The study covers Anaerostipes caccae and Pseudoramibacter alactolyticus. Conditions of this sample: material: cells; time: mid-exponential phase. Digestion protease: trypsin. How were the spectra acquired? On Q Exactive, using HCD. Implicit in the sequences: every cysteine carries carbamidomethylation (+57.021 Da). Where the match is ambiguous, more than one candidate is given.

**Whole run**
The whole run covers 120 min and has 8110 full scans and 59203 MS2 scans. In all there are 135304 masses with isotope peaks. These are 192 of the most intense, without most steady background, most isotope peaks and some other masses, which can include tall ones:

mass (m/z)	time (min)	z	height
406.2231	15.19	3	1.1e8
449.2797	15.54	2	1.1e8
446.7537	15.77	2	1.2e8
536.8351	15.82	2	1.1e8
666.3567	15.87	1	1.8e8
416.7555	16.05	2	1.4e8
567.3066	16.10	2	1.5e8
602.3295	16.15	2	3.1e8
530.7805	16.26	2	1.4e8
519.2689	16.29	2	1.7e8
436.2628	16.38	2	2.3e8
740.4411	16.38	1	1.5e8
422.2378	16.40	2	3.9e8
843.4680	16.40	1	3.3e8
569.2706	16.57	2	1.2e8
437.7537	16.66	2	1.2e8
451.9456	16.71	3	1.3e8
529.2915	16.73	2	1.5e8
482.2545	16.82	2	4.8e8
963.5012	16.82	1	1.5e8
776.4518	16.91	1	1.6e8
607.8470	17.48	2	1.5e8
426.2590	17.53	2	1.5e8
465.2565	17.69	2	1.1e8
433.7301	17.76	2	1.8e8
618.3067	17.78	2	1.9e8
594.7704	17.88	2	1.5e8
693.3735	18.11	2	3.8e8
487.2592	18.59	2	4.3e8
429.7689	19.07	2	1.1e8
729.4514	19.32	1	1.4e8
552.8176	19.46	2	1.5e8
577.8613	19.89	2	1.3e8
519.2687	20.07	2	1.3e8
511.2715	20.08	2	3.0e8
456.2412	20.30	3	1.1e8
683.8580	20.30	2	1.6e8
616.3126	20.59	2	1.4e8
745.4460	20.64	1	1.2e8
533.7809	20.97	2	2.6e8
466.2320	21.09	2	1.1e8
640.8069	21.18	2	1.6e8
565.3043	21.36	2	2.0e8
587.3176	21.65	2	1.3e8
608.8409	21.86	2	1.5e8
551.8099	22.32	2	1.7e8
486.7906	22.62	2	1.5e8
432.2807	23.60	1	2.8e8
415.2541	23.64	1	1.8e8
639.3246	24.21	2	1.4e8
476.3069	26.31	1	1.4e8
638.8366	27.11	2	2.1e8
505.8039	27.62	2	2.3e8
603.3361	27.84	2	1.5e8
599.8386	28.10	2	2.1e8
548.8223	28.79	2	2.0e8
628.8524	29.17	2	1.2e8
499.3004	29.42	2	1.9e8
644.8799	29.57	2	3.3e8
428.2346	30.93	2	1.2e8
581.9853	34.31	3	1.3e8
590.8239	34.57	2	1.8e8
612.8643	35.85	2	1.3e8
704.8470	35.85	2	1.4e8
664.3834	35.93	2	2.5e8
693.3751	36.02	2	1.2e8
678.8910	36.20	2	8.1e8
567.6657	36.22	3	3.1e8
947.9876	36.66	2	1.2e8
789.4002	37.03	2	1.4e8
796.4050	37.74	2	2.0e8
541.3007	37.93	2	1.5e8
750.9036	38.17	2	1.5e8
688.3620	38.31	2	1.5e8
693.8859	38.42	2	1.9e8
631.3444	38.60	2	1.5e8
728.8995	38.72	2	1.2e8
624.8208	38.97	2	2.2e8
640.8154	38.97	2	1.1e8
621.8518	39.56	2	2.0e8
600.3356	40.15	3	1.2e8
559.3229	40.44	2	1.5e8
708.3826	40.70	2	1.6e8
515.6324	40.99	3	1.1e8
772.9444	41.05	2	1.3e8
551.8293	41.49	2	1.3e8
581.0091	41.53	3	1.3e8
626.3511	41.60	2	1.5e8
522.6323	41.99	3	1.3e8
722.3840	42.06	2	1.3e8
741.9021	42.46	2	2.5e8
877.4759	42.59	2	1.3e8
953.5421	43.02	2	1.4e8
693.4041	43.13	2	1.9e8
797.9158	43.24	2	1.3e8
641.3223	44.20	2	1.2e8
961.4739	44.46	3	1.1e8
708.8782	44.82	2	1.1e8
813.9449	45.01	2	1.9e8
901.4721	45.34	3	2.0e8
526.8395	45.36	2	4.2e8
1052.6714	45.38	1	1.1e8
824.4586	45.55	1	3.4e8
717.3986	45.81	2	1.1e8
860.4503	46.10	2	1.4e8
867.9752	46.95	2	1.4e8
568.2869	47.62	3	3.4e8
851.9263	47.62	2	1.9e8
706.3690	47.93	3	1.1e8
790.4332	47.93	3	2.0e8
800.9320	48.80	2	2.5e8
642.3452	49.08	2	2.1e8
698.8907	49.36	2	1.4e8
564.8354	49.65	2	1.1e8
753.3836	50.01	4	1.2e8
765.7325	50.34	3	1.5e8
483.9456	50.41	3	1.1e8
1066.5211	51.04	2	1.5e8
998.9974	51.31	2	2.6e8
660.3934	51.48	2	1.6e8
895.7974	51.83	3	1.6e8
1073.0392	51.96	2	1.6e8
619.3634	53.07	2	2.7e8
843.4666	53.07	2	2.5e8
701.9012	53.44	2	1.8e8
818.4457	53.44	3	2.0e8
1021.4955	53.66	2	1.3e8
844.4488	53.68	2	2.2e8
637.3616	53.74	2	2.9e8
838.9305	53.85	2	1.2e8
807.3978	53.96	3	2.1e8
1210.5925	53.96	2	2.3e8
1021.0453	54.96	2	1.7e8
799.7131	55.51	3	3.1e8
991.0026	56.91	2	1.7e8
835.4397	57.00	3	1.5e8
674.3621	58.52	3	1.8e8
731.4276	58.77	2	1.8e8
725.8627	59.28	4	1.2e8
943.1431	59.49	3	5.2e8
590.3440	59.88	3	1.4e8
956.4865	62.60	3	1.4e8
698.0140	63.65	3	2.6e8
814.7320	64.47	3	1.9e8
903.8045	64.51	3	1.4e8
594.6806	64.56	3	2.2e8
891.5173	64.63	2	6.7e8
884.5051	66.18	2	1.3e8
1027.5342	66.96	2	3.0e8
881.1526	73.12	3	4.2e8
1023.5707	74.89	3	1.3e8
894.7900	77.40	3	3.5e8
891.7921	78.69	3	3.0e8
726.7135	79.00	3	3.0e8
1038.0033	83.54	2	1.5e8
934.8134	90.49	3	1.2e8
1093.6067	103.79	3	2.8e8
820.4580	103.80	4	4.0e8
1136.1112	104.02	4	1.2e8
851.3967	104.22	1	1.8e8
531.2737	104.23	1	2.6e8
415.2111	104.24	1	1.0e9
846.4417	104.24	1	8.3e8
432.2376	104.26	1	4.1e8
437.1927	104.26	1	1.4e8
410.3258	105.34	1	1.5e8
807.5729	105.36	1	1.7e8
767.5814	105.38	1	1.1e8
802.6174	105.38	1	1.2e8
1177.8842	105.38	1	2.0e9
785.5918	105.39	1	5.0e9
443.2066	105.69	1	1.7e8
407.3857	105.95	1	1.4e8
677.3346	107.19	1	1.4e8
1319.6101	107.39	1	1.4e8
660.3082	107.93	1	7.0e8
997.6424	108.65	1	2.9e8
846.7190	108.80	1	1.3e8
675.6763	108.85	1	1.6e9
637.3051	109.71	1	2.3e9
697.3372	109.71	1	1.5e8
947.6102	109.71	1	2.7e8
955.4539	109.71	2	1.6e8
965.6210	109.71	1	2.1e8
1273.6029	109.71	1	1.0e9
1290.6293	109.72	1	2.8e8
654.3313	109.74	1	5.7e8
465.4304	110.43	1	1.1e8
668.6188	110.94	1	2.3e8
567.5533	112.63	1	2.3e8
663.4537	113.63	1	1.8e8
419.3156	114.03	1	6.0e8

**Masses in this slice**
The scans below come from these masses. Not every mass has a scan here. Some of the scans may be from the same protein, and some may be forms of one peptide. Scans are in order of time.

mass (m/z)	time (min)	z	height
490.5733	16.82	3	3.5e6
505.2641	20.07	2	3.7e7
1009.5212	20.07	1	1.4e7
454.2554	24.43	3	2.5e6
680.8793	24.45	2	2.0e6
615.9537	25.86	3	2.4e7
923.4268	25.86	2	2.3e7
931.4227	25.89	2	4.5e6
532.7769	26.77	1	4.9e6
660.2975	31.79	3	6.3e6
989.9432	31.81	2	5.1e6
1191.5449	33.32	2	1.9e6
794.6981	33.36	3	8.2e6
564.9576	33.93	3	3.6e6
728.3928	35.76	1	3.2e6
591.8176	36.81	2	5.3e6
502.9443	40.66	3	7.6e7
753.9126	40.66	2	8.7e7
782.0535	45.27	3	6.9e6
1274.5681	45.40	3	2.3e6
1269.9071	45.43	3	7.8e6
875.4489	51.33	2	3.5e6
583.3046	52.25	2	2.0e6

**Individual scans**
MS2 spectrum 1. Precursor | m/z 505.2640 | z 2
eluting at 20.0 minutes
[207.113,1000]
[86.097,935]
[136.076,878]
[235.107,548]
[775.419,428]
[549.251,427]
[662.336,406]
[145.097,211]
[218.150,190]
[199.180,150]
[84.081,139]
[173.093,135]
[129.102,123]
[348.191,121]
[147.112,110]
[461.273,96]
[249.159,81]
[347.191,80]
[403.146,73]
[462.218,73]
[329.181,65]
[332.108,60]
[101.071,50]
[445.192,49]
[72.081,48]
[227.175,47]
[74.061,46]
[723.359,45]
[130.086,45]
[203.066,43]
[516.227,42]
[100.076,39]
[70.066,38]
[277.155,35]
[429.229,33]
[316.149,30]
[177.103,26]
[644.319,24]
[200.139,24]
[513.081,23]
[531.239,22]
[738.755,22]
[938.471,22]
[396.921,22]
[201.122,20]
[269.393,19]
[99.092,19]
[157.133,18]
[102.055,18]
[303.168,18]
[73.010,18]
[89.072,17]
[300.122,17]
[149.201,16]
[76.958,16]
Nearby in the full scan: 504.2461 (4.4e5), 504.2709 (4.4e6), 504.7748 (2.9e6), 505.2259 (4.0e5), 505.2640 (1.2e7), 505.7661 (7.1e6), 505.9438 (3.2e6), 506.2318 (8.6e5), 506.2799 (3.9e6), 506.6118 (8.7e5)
Fragment ions:
84.08,imm. K-NH3
86.10,imm. L/I
102.06,imm. E
129.10,y(1)-H2O+
130.09,y(1)-NH3+
136.08,imm. Y
147.11,y(1)+
199.18,int LI-CO
200.14,y(2)-H2O+
201.12,y(2)-NH3+
203.07,int SD
207.11,a(2)+
218.15,y(2)+
227.18,int LI
235.11,b(2)+
249.16,int YL-CO
277.16,int YL
316.15,int ISD
329.18,y(3)-H2O+
332.11,int SDE
347.19,y(3)+
348.19,b(3)+
403.15,int SDEA
445.19,y(4)-NH3+
461.27,b(4)+
462.22,y(4)+
531.24,y(5)-H2O+
549.25,y(5)+
644.32,y(6)-H2O+
662.34,y(6)+
775.42,y(7)+
938.47,y(8)+
Proposed sequence: AYLISDEAK
Estimated confidence: 0.99

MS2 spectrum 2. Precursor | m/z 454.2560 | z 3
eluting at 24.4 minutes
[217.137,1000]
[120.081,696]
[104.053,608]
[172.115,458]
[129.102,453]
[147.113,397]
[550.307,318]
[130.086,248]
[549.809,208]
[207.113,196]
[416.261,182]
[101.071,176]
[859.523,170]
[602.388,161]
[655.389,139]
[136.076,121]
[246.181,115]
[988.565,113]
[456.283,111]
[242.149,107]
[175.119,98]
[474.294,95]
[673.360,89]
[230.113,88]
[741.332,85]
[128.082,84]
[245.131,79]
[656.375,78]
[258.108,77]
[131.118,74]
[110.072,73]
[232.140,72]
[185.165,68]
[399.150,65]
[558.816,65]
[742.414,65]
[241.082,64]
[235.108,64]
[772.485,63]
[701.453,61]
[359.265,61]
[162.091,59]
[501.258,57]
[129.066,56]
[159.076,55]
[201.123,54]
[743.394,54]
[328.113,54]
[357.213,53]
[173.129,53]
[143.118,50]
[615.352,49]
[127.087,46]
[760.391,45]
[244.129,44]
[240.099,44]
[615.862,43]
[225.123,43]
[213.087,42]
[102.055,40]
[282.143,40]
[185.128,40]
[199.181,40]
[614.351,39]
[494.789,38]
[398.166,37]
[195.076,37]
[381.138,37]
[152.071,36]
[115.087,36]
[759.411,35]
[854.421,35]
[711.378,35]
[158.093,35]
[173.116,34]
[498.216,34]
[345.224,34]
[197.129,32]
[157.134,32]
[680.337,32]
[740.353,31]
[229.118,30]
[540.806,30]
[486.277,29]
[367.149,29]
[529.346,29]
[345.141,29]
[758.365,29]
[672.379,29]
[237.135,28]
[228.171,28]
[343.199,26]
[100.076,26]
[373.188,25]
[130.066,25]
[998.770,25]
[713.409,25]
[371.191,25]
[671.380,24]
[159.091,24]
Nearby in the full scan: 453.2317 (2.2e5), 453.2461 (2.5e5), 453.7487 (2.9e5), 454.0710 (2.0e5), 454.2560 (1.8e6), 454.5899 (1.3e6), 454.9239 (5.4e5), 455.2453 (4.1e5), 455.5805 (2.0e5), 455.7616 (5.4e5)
Fragment ions:
101.07,imm. Q
102.06,imm. E
104.05,imm. M
129.10,y(1)-H2O+
130.09,y(1)-NH3+
147.11,y(1)+
159.08,int SA
201.12,int DI-CO
217.14,a(2)+
228.17,y(2)-H2O+
229.12,int DI
230.11,int QE-CO
240.10,int QE-H2O
242.15,int IQ
244.13,int KD
245.13,b(2)+
246.18,y(2)+
258.11,int QE
343.20,int VKD
345.14,int QES
357.21,int KDI
359.27,y(3)+
371.19,int IQE
373.19,b(3)+
456.28,y(4)-H2O+
474.29,y(4)+
486.28,y(9)-NH3++
494.79,y(9)++
549.81,y(10)-H2O++
550.31,y(10)-NH3++
558.82,y(10)++
602.39,y(5)+
615.35,y(11)++
701.45,y(6)+
772.49,y(7)+
859.52,y(8)+
988.57,y(9)+
Proposed sequence: MIQESAVKDIVK
Estimated confidence: 0.99

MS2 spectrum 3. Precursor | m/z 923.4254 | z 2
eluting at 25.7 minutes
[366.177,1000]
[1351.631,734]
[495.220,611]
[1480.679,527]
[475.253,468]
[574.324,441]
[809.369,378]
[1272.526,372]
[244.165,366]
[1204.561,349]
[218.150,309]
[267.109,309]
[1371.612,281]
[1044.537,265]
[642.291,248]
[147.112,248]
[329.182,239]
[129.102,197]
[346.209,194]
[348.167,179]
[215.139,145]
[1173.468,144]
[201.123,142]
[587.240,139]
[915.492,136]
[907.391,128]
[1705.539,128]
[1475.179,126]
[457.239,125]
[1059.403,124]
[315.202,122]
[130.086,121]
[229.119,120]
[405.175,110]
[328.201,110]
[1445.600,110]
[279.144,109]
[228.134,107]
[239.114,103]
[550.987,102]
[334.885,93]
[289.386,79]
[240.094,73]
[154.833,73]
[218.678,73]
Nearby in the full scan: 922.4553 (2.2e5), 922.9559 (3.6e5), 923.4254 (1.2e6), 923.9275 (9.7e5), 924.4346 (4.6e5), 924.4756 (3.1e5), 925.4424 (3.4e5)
Fragment ions:
129.10,y(1)-H2O+
130.09,y(1)-NH3+
147.11,y(1)+
201.12,a(2)+
218.15,y(2)+
229.12,b(2)+
239.11,int HE-CO
267.11,int HE
328.20,y(3)-H2O+
329.18,y(3)-NH3+
346.21,y(3)+
348.17,b(3)-H2O+
366.18,b(3)+
457.24,y(4)-H2O+
475.25,y(4)+
495.22,b(4)+
574.32,y(5)+
587.24,b(9)++
642.29,b(5)+
809.37,y(13)++
915.49,y(8)+
1044.54,y(9)+
1173.47,b(9)+
1204.56,y(10)+
1272.53,b(10)+
1351.63,y(11)+
1371.61,b(11)+
1480.68,y(12)+
Proposed sequence: DIHEFCEQNVVEQAK
Estimated confidence: 0.99

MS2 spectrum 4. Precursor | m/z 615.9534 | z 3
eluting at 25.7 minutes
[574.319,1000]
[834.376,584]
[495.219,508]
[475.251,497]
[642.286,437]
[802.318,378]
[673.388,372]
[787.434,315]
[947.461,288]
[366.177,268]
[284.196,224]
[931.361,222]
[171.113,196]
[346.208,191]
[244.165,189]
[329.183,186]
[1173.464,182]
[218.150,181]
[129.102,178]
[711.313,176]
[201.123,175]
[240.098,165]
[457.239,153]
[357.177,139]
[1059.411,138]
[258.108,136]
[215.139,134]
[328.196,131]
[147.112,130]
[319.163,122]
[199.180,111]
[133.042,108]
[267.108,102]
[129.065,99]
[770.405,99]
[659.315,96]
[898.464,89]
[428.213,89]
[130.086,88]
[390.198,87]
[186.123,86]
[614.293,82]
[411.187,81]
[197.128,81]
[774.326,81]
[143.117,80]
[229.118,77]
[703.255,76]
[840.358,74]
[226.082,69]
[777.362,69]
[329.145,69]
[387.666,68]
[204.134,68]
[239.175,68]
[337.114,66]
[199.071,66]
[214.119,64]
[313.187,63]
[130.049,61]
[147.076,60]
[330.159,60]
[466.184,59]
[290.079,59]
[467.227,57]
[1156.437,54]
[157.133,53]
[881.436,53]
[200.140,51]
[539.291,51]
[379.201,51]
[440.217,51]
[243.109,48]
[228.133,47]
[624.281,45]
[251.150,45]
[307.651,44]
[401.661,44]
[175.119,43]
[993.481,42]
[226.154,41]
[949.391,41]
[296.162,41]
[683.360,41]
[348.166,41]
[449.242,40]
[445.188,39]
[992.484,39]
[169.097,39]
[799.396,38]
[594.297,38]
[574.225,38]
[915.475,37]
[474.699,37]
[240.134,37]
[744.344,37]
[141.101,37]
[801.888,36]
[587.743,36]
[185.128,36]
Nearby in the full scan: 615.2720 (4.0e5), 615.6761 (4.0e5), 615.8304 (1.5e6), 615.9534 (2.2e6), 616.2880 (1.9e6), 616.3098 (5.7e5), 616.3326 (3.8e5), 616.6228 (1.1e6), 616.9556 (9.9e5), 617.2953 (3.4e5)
The same neutral mass as scan 3, in a different charge state and at about the same time. Shared peaks include scan 3's b(4)+, b(5)+, b(9)+, y(1)+, y(2)+, y(3)+, y(4)+ and y(5)+.
Fragment ions:
129.10,y(1)-H2O+
130.09,y(1)-NH3+
133.04,imm. C(cam)
147.11,y(1)+
186.12,int NV-CO
200.14,y(2)-H2O+
201.12,a(2)+
214.12,int NV
218.15,y(2)+
229.12,b(2)+
240.10,int EQ-H2O
243.11,int QN
251.15,int IH
258.11,int EQ
267.11,int HE
290.08,int CE
313.19,int NVV
328.20,y(3)-H2O+
329.15,int EQA
329.18,y(3)-NH3+
346.21,y(3)+
348.17,b(3)-H2O+
357.18,int VEQ
366.18,b(3)+
401.66,b(6)++
428.21,int VEQA
449.24,y(8)-H2O++
457.24,y(4)-H2O+
466.18,b(7)++
467.23,a(4)+
475.25,y(4)+
495.22,b(4)+
574.32,y(5)+
614.29,a(5)+
624.28,b(5)-H2O+
642.29,b(5)+
673.39,y(6)+
770.41,y(7)-NH3+
774.33,a(6)+
787.43,y(7)+
802.32,b(6)+
898.46,y(8)-NH3+
931.36,b(7)+
1059.41,b(8)+
1156.44,b(9)-NH3+
1173.46,b(9)+
Proposed sequence: DIHEFCEQNVVEQAK
Estimated confidence: 0.99

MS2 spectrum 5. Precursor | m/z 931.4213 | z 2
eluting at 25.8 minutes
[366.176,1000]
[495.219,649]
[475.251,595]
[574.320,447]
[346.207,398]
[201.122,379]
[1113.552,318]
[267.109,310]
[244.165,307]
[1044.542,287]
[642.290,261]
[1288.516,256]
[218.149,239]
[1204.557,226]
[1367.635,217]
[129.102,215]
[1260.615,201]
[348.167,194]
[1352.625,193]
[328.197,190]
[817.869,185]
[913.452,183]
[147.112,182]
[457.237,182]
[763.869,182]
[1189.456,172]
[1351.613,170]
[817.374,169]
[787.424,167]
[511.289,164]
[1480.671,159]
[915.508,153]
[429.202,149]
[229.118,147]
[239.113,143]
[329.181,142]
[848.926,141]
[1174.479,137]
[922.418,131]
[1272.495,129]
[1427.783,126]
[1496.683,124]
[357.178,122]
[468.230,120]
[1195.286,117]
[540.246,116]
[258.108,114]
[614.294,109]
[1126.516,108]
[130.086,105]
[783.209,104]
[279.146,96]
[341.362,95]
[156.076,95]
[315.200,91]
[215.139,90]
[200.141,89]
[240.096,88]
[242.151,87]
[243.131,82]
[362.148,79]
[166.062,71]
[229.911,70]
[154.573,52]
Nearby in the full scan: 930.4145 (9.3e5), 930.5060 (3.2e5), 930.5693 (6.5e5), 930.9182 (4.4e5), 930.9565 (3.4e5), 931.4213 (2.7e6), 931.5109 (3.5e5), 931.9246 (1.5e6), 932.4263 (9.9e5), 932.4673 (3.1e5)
Fragment ions: none made
Proposed sequence: not identified

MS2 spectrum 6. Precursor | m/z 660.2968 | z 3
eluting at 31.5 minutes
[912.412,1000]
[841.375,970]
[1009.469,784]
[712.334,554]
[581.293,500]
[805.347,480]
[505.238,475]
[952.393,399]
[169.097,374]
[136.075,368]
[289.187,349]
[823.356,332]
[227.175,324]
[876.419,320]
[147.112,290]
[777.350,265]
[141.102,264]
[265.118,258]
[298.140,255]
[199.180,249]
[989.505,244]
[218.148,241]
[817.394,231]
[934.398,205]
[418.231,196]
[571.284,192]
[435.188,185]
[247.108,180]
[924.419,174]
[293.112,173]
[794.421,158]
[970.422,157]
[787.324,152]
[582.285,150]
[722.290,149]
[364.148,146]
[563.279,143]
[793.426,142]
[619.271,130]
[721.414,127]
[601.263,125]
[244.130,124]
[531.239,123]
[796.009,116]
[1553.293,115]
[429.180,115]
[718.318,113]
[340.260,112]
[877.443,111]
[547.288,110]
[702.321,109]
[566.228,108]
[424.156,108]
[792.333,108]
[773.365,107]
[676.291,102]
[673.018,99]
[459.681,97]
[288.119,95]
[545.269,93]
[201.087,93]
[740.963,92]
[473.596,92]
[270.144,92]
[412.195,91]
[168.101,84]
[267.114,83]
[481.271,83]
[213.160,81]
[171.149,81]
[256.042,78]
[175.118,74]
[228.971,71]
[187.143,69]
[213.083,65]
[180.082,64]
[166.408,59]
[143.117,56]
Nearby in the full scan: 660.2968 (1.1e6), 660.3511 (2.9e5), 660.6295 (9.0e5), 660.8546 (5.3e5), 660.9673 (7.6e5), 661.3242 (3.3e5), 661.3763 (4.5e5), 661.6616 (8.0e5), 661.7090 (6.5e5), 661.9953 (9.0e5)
Fragment ions:
136.08,imm. Y
141.10,int PA-CO
147.11,y(1)+
169.10,int PA
201.09,int AE
218.15,y(2)+
244.13,int DK
265.12,a(2)+
288.12,int TGE
289.19,y(3)+
293.11,b(2)+
298.14,int PAE
364.15,int YEA
418.23,y(4)+
424.16,int EMY
429.18,int PAEM
435.19,int TGEF
505.24,y(9)++
563.28,y(5)-H2O+
581.29,y(5)+
619.27,b(5)-H2O+
676.29,b(6)-H2O+
712.33,y(6)+
805.35,b(7)-H2O+
823.36,b(7)+
841.38,y(7)+
912.41,y(8)+
952.39,b(8)-H2O+
970.42,b(8)+
1009.47,y(9)+
Proposed sequence: EYDKTGEFPAEMYEAAK
Estimated confidence: 0.99

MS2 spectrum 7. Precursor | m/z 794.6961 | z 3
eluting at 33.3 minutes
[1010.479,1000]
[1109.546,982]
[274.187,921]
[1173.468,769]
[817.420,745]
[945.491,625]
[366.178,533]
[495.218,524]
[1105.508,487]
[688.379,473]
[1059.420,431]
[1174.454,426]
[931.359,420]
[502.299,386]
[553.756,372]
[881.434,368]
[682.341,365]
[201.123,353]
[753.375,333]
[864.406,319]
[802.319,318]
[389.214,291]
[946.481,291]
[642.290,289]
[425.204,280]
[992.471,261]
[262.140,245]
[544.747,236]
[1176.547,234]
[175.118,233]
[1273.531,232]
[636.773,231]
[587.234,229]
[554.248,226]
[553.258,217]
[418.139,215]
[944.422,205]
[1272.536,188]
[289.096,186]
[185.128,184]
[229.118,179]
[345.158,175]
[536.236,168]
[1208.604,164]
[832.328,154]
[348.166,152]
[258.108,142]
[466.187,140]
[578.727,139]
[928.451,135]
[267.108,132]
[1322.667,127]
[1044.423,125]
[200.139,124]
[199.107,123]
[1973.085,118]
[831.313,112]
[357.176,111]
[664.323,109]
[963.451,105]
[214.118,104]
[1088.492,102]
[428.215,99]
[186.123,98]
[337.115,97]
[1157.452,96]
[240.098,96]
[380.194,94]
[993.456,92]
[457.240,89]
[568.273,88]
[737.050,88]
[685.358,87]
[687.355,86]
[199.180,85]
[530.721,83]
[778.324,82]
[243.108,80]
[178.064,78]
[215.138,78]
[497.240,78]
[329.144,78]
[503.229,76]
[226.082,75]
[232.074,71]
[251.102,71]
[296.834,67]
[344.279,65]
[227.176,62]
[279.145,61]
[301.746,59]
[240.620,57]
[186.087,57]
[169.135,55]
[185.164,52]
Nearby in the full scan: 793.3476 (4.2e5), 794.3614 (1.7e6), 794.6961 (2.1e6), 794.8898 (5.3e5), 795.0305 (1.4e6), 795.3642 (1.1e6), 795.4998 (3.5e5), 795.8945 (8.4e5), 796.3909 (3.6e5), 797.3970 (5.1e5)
Fragment ions:
186.12,int NV-CO
200.14,int AK
201.12,a(2)+
214.12,int NV
229.12,b(2)+
240.10,int EQ-H2O
243.11,int QN
258.11,int EQ
262.14,y(2)+
267.11,int HE
329.14,int EQA
348.17,b(3)-H2O+
357.18,int VEQ
366.18,b(3)+
380.19,int IHE
418.14,int CEQ
425.20,y(3)+
428.22,int VEQA
457.24,int EQAK
466.19,b(7)++
495.22,b(4)+
497.24,y(8)-NH3++
536.24,y(4)-H2O+
554.25,y(4)+
578.73,b(9)-NH3++
587.23,b(9)++
636.77,b(10)++
642.29,b(5)+
664.32,y(5)-H2O+
682.34,y(5)+
753.38,y(6)+
802.32,b(6)+
864.41,y(7)-NH3+
881.43,y(7)+
931.36,b(7)+
992.47,y(8)-H2O+
993.46,y(8)-NH3+
1010.48,y(8)+
1059.42,b(8)+
1109.55,y(9)+
1173.47,b(9)+
1208.60,y(10)+
1272.54,b(10)+
1273.53,b(10)+ isotope
1322.67,y(11)+
Proposed sequence: DIHEFCEQNVVEQAKEYDK at M+1
Estimated confidence: 0.99

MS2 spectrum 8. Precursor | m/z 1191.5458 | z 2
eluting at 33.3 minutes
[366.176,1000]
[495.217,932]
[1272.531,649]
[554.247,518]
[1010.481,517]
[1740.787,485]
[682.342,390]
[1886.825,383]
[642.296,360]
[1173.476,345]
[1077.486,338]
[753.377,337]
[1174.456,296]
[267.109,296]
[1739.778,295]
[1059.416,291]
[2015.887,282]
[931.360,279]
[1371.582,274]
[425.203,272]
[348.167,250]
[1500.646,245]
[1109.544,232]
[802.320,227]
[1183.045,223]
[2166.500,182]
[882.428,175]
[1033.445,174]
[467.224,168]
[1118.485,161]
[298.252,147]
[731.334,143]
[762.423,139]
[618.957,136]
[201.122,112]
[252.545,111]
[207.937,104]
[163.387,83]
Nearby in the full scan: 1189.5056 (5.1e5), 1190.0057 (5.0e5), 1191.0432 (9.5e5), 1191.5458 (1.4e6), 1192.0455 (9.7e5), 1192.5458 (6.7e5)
Fragment ions:
201.12,a(2)+
267.11,int HE
348.17,b(3)-H2O+
366.18,b(3)+
425.20,y(3)+
467.22,a(4)+
495.22,b(4)+
554.25,y(4)+
642.30,b(5)+
682.34,y(5)+
753.38,y(6)+
802.32,b(6)+
931.36,b(7)+
1010.48,y(8)+
1059.42,b(8)+
1109.54,y(9)+
1173.48,b(9)+
1272.53,b(10)+
1371.58,b(11)+
1500.65,b(12)+
1739.78,y(14)+
1740.79,y(14)+ isotope
1886.83,y(15)+
2015.89,y(16)+
Proposed sequence: DIHEFCEQNVVEQAKEYDK at M+1
Estimated confidence: 0.99

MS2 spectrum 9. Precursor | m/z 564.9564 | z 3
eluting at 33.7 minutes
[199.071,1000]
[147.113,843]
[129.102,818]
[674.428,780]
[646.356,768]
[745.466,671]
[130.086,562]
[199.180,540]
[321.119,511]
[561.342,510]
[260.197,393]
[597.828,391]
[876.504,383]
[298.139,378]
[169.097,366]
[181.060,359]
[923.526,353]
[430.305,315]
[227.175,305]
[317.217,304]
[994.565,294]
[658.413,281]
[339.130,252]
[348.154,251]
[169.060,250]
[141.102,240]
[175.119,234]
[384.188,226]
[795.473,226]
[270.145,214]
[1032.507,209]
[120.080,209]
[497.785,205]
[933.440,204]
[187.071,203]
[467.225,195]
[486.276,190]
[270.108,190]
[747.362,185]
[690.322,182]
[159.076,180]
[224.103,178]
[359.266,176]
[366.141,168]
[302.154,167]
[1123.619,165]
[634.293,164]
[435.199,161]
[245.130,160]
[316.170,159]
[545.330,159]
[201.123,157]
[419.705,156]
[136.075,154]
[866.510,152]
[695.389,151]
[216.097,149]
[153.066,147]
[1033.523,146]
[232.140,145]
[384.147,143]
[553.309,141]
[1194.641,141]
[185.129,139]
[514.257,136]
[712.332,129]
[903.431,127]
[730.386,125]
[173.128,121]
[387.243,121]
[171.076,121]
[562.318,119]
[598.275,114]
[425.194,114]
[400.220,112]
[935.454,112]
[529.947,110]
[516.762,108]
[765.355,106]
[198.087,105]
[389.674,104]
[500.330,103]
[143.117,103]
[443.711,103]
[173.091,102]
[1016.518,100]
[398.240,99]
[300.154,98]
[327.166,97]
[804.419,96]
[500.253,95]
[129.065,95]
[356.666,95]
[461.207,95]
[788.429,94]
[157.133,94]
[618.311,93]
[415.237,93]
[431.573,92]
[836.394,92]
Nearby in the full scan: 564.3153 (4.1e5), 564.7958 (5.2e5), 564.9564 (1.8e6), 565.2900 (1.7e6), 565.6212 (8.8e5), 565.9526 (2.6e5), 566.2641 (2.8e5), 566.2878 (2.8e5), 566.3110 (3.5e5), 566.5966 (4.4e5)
Fragment ions:
129.10,y(1)-H2O+
130.09,y(1)-NH3+
147.11,y(1)+
159.08,a(2)+
169.06,b(2)-H2O+
187.07,b(2)+
260.20,y(2)+
270.11,b(3)-H2O+
298.14,int PAE
300.15,int IAD
359.27,y(3)+
384.15,b(4)-H2O+
384.19,int TNPA
398.24,y(7)++
497.79,y(10)++
545.33,y(5)+
553.31,y(11)-H2O++
597.83,y(12)++
646.36,y(13)++
658.41,y(6)+
795.47,y(7)+
866.51,y(8)+
923.53,y(9)+
994.57,y(10)+
1123.62,y(11)+
1194.64,y(12)+
Proposed sequence: EGTNPAEAGAHIADVLK
Estimated confidence: 0.99

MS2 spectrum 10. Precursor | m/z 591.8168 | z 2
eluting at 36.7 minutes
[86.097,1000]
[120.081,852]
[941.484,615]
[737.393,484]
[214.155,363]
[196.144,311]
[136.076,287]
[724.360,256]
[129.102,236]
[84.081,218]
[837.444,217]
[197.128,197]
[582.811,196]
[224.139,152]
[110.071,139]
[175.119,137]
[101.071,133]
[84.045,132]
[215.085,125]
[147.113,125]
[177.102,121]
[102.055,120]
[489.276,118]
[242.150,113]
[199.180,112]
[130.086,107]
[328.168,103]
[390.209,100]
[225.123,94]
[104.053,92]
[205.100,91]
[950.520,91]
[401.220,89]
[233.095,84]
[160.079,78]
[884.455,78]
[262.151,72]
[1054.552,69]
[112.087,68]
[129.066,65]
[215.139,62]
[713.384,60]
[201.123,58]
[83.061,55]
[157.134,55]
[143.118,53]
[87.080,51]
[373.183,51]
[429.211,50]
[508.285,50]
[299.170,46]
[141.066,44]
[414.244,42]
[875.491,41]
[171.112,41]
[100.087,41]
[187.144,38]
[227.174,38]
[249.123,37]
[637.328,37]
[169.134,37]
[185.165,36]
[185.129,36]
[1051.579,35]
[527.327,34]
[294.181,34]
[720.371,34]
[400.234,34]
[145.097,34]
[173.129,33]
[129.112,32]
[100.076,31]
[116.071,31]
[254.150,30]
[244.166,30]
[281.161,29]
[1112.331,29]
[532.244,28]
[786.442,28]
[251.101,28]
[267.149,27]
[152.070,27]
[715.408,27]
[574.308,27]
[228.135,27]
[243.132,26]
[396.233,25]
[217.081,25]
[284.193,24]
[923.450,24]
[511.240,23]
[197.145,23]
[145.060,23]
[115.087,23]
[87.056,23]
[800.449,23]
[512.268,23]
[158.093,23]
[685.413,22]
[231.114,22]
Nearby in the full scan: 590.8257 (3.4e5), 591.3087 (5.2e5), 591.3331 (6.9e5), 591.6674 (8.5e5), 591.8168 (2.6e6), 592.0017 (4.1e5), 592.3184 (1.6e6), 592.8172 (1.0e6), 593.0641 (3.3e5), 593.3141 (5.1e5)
Fragment ions:
84.05,imm. Q-NH3
86.10,imm. L/I
101.07,a(1)+
112.09,imm. R-NH3
120.08,imm. F
129.11,imm. R
143.12,int LG-CO
158.09,y(1)-NH3+
171.11,int LG
173.13,int TV-CO
175.12,y(1)+
201.12,int TV
214.16,a(2)+
224.14,b(2)-H2O+
225.12,b(2)-NH3+
228.14,int VQ
231.11,int FT-H2O
242.15,b(2)+
249.12,int FT
262.15,y(2)+
281.16,b(3)-H2O+
299.17,b(3)+
373.18,y(3)-NH3+
390.21,y(3)+
429.21,b(4)-NH3+
489.28,y(4)+
582.81,p-H2O++
720.37,y(6)-NH3+
737.39,y(6)+
884.46,y(7)+
941.48,y(8)+
Proposed sequence: QLGFFTVQSR
Estimated confidence: 0.99

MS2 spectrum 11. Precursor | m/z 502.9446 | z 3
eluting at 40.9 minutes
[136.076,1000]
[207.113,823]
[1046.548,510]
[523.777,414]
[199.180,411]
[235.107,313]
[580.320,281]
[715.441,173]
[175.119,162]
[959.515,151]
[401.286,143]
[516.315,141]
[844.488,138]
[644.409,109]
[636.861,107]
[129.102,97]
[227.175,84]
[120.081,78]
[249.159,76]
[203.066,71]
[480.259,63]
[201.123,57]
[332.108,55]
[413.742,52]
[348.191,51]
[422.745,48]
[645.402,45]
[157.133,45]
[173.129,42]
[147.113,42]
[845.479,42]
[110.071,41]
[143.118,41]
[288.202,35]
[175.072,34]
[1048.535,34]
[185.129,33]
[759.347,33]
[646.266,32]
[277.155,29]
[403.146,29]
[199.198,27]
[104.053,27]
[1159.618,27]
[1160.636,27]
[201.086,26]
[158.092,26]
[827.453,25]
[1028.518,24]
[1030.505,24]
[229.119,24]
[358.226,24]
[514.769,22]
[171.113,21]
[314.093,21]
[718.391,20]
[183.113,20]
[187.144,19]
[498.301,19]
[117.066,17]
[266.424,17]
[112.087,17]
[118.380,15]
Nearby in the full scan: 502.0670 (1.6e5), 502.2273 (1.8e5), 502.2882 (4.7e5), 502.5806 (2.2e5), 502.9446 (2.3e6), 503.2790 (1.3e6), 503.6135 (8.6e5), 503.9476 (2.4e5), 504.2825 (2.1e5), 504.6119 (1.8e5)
Compared with scan 1, this peptide measures about 497.30 Da heavier. Recurring here: that scan's b(2)+ and b(3)+. Moved by the same mass: that scan's y(1)+ to 644.41 (y(5)+ here), y(2)+ to 715.44 (y(6)+ here), y(3)+ to 844.49 (y(7)+ here), y(4)+ to 959.52 (y(8)+ here), y(5)+ to 1046.55 (y(9)+ here).
Fragment ions:
112.09,imm. R-NH3
136.08,imm. Y
158.09,y(1)-NH3+
173.13,int IS-CO
175.07,int SD-CO
175.12,y(1)+
183.11,int IS-H2O
199.18,int LI-CO
201.09,int EA
201.12,int IS
203.07,int SD
207.11,a(2)+
227.18,int LI
229.12,int DL
235.11,b(2)+
249.16,int YL-CO
277.16,int YL
288.20,y(2)+
332.11,int SDE
348.19,b(3)+
358.23,y(6)++
401.29,y(3)+
403.15,int SDEA
413.74,y(7)-H2O++
422.75,y(7)++
480.26,y(8)++
498.30,y(4)-H2O+
514.77,y(9)-H2O++
516.32,y(4)+
523.78,y(9)++
580.32,y(10)++
636.86,y(11)++
644.41,y(5)+
715.44,y(6)+
718.39,y(12)++
827.45,y(7)-NH3+
844.49,y(7)+
959.52,y(8)+
1046.55,y(9)+
Proposed sequence: AYLISDEAKDLLR
Estimated confidence: 0.99

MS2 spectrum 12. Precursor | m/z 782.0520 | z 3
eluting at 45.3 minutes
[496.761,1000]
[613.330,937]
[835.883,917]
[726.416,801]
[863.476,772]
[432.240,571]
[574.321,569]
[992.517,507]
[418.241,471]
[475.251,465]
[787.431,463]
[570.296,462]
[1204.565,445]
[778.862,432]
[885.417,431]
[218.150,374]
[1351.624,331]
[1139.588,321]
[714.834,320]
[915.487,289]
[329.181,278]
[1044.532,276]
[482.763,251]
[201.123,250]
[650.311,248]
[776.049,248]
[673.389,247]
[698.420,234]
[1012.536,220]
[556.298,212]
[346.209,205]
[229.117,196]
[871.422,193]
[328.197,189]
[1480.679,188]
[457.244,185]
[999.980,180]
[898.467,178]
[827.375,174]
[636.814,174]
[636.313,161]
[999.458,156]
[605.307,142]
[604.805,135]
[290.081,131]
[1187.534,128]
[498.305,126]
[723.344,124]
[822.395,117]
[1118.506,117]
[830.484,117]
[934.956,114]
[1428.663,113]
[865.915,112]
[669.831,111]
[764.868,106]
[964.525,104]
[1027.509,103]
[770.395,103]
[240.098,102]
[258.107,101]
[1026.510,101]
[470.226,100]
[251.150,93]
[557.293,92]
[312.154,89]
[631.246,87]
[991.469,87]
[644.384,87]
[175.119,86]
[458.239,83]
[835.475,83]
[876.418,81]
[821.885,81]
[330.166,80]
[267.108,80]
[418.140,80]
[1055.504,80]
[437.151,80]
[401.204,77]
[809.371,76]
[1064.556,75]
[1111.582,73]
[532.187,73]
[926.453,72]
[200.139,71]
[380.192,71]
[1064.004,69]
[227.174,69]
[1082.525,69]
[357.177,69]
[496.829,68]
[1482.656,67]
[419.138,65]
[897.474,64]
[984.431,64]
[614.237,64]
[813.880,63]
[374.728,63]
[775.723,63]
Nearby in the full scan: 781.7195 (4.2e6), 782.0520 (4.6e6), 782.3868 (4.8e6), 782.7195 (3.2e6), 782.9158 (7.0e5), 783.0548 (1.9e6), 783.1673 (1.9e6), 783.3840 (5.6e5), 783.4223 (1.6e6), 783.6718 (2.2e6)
Fragment ions:
200.14,y(2)-H2O+
201.12,a(2)+
218.15,y(2)+
227.17,int LL
229.12,b(2)+
240.10,int EQ-H2O
251.15,int IH
258.11,int EQ
267.11,int HE
290.08,int CE
328.20,y(3)-H2O+
329.18,y(3)-NH3+
346.21,y(3)+
357.18,int VEQ
380.19,int IHE
418.14,int CEQ
419.14,int EFC-H2O
432.24,b(7)++
437.15,int EFC
457.24,y(4)-H2O+
475.25,y(4)+
496.76,b(8)++
498.31,b(4)+
557.29,y(5)-NH3+
570.30,b(9)++
574.32,y(5)+
613.33,b(5)+
650.31,b(10)++
673.39,y(6)+
698.42,a(6)+
714.83,b(11)++
726.42,b(6)+
775.72,p-H2O+++
776.05,p-NH3+++
778.86,b(12)++
787.43,y(7)+
809.37,y(13)++
827.38,b(13)-NH3++
835.48,a(7)+
835.88,b(13)++
863.48,b(7)+
865.92,y(14)++
876.42,b(14)-H2O++
885.42,b(14)++
897.47,y(8)-H2O+
898.47,y(8)-NH3+
915.49,y(8)+
934.96,b(15)++
964.53,a(8)+
992.52,b(8)+
1027.51,y(9)-NH3+
1044.53,y(9)+
1139.59,b(9)+
1187.53,y(10)-NH3+
1204.57,y(10)+
1351.62,y(11)+
1428.66,b(11)+
1480.68,y(12)+
Proposed sequence: DLLRDIHEFCEQNVVEQAK at M+1
Estimated confidence: 0.99

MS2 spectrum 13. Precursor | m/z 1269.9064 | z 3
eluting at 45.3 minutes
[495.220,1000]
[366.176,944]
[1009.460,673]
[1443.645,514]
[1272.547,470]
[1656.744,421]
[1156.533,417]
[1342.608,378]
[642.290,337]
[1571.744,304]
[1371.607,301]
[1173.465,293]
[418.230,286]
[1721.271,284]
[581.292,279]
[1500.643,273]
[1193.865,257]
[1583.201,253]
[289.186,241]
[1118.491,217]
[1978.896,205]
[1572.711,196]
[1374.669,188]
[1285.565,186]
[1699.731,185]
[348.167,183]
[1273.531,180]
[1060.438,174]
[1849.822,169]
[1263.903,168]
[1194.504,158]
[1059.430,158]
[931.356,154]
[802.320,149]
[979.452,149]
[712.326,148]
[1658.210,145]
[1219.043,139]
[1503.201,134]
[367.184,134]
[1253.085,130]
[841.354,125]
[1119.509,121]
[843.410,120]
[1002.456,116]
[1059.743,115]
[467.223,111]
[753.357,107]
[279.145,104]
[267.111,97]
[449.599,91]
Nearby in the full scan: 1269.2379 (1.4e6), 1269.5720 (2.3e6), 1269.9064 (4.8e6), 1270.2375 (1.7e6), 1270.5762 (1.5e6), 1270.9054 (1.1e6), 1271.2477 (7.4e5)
Fragment ions:
267.11,int HE
289.19,y(3)+
348.17,b(3)-H2O+
366.18,b(3)+
418.23,y(4)+
467.22,a(4)+
495.22,b(4)+
581.29,y(5)+
642.29,b(5)+
712.33,y(6)+
802.32,b(6)+
931.36,b(7)+
979.45,b(16)++
1009.46,y(9)+
1059.43,b(8)+
1060.44,b(8)+ isotope
1118.49,b(18)++
1156.53,y(10)+
1173.47,b(9)+
1263.90,p-NH3+++
1272.55,b(10)+
1285.57,y(11)+
1342.61,y(12)+
1371.61,b(11)+
1443.65,y(13)+
1500.64,b(12)+
1503.20,y(26)++
1571.74,y(14)+
1583.20,y(27)++
1656.74,y(28)++
1721.27,y(29)++
1849.82,y(16)+
1978.90,y(17)+
Proposed sequence: DIHEFCEQNVVEQ[Deamidated]AKEYDKTGEFPAEMYEAAK at M+1
Estimated confidence: 0.65
Lower-ranked matches: DIHEFCEQNVVEQAKEYDKTGEFPAEMYEAAK at M+2 (0.25)
The extra dalton could be deamidation or an isotope peak.

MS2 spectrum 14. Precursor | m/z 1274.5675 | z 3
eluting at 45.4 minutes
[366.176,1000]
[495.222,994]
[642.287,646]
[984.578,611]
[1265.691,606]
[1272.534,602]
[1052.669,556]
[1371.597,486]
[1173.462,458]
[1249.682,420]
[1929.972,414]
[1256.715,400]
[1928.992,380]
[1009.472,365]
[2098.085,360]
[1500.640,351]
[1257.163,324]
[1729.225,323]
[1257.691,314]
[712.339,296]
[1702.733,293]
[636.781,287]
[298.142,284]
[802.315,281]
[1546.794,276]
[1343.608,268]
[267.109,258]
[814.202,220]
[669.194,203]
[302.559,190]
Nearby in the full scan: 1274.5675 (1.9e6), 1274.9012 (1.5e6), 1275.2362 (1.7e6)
Against scan 4, the neutral mass is about 1975.84 Da heavier. Shared peaks include scan 4's b(3)+, b(4)+, b(5)+, b(6)+ and b(9)+.
Fragment ions:
267.11,int HE
366.18,b(3)+
495.22,b(4)+
642.29,b(5)+
802.32,b(6)+
1173.46,b(9)+
1272.53,b(10)+
1343.61,a(11)+
1371.60,b(11)+
1500.64,b(12)+
Proposed sequence: DIHEFCEQNVVEQAKEYDKTGEFPAEM[Oxidation]YEAAK
Estimated confidence: 0.90

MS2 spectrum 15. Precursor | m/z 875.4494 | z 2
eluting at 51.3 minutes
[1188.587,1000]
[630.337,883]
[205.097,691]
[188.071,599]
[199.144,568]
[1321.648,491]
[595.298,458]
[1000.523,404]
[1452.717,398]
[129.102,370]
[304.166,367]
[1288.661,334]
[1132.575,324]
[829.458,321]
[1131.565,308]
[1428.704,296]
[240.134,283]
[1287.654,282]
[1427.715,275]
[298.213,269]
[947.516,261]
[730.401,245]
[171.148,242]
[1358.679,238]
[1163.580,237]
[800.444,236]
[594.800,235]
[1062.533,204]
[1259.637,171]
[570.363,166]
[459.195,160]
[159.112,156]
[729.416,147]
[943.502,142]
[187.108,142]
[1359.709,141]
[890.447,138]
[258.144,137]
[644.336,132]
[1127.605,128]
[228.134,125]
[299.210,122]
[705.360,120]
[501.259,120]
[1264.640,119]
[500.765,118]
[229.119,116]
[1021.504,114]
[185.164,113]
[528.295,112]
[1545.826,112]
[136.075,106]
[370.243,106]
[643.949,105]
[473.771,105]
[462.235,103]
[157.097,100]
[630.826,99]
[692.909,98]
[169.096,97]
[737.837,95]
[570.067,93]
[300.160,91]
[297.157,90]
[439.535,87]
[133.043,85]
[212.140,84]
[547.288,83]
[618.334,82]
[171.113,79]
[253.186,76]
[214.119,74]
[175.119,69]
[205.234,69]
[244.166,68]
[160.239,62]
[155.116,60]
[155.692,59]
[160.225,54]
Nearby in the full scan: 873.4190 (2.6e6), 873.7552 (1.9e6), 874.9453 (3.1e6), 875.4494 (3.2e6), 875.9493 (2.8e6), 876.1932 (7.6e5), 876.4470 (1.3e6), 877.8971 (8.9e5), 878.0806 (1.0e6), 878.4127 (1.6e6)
Fragment ions:
171.15,a(2)+
175.12,y(1)+
199.14,b(2)+
298.21,b(3)+
630.34,y(5)+
729.42,y(6)+
800.44,y(7)+
947.52,y(8)+
1021.50,b(10)+
1062.53,y(9)+
1163.58,y(10)+
1264.64,y(11)+
1321.65,y(12)+
1452.72,y(13)+
Proposed sequence: VVVMGTTDFAVPMLNR
Estimated confidence: 0.90

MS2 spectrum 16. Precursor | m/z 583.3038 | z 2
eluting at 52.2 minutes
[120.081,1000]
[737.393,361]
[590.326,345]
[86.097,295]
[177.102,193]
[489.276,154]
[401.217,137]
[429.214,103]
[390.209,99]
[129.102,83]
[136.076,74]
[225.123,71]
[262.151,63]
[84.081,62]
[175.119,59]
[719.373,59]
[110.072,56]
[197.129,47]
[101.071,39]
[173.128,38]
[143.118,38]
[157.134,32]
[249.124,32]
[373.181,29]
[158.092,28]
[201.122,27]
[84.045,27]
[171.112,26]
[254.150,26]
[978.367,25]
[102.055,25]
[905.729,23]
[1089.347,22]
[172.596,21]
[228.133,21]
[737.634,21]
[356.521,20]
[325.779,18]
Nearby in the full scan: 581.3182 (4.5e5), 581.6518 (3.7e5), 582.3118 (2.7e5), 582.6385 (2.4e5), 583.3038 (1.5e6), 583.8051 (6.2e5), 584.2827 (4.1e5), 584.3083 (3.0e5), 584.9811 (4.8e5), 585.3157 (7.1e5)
Relative to scan 10, the neutral mass is about 17.03 Da lighter. The peaks in common include that scan's y(1)+, y(2)+, y(3)+, y(4)+ and y(6)+. Moved by the same mass: scan 10's b(2)+ to 225.12.
Fragment ions:
84.05,a(1)+
86.10,imm. L/I
101.07,imm. Q
120.08,imm. F
143.12,int LG-CO
158.09,y(1)-NH3+
171.11,int LG
173.13,int TV-CO
175.12,y(1)+
197.13,a(2)+
201.12,int TV
225.12,b(2)+
228.13,int VQ
249.12,int FT
254.15,a(3)+
262.15,y(2)+
373.18,y(3)-NH3+
390.21,y(3)+
401.22,a(4)+
429.21,b(4)+
489.28,y(4)+
590.33,y(5)+
737.39,y(6)+
Proposed sequence: [Gln->pyro-Glu]-QLGFFTVQSR
Estimated confidence: 0.99

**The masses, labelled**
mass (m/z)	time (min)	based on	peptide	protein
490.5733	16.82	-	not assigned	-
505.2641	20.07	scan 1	AYLISDEAK	Acyl-CoA dehydrogenase, C-terminal domain protein (E6MHP3)
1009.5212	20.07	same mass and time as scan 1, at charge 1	AYLISDEAK	Acyl-CoA dehydrogenase, C-terminal domain protein (E6MHP3)
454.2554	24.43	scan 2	MIQESAVKDIVK	eutC
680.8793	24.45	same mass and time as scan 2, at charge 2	MIQESAVKDIVK	eutC
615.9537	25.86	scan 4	DIHEFCEQNVVEQAK	Acyl-CoA dehydrogenase, C-terminal domain protein (E6MHP3)
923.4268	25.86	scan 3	DIHEFCEQNVVEQAK	Acyl-CoA dehydrogenase, C-terminal domain protein (E6MHP3)
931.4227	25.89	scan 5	not assigned	-
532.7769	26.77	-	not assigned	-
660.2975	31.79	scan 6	EYDKTGEFPAEMYEAAK	Acyl-CoA dehydrogenase, C-terminal domain protein (E6MHP3)
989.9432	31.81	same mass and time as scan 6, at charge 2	EYDKTGEFPAEMYEAAK	Acyl-CoA dehydrogenase, C-terminal domain protein (E6MHP3)
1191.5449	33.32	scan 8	DIHEFCEQNVVEQAKEYDK at M+1	Acyl-CoA dehydrogenase, C-terminal domain protein (E6MHP3)
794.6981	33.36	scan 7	DIHEFCEQNVVEQAKEYDK at M+1	Acyl-CoA dehydrogenase, C-terminal domain protein (E6MHP3)
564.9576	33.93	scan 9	EGTNPAEAGAHIADVLK	eutC
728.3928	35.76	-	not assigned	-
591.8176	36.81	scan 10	QLGFFTVQSR	eutC
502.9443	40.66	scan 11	AYLISDEAKDLLR	Acyl-CoA dehydrogenase, C-terminal domain protein (E6MHP3)
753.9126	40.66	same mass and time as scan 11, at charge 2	AYLISDEAKDLLR	Acyl-CoA dehydrogenase, C-terminal domain protein (E6MHP3)
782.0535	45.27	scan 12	DLLRDIHEFCEQNVVEQAK at M+1	Acyl-CoA dehydrogenase, C-terminal domain protein (E6MHP3)
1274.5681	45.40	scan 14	DIHEFCEQNVVEQAKEYDKTGEFPAEM[Oxidation]YEAAK	Acyl-CoA dehydrogenase, C-terminal domain protein (E6MHP3)
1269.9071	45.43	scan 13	DIHEFCEQNVVEQ[Deamidated]AKEYDKTGEFPAEMYEAAK at M+1 (uncertain)	Acyl-CoA dehydrogenase, C-terminal domain protein (E6MHP3)
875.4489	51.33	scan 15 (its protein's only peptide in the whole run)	VVVMGTTDFAVPMLNR	fmt (rests on one peptide)
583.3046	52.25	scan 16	[Gln->pyro-Glu]-QLGFFTVQSR	eutC

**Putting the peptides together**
- Scans 1, 3, 4, 6, 7, 8, 11, 12, 13 and 14: 7 peptides of Acyl-CoA dehydrogenase, C-terminal domain protein (HMP0721_1528, E6MHP3). These scans cover residues 2-46 of its 380 residues.
- Scans 2, 9, 10 and 16: 3 peptides of Ethanolamine ammonia-lyase small subunit (eutC, E6MIA0). These scans cover residues 1-12, 122-131 and 269-285 of its 299 residues.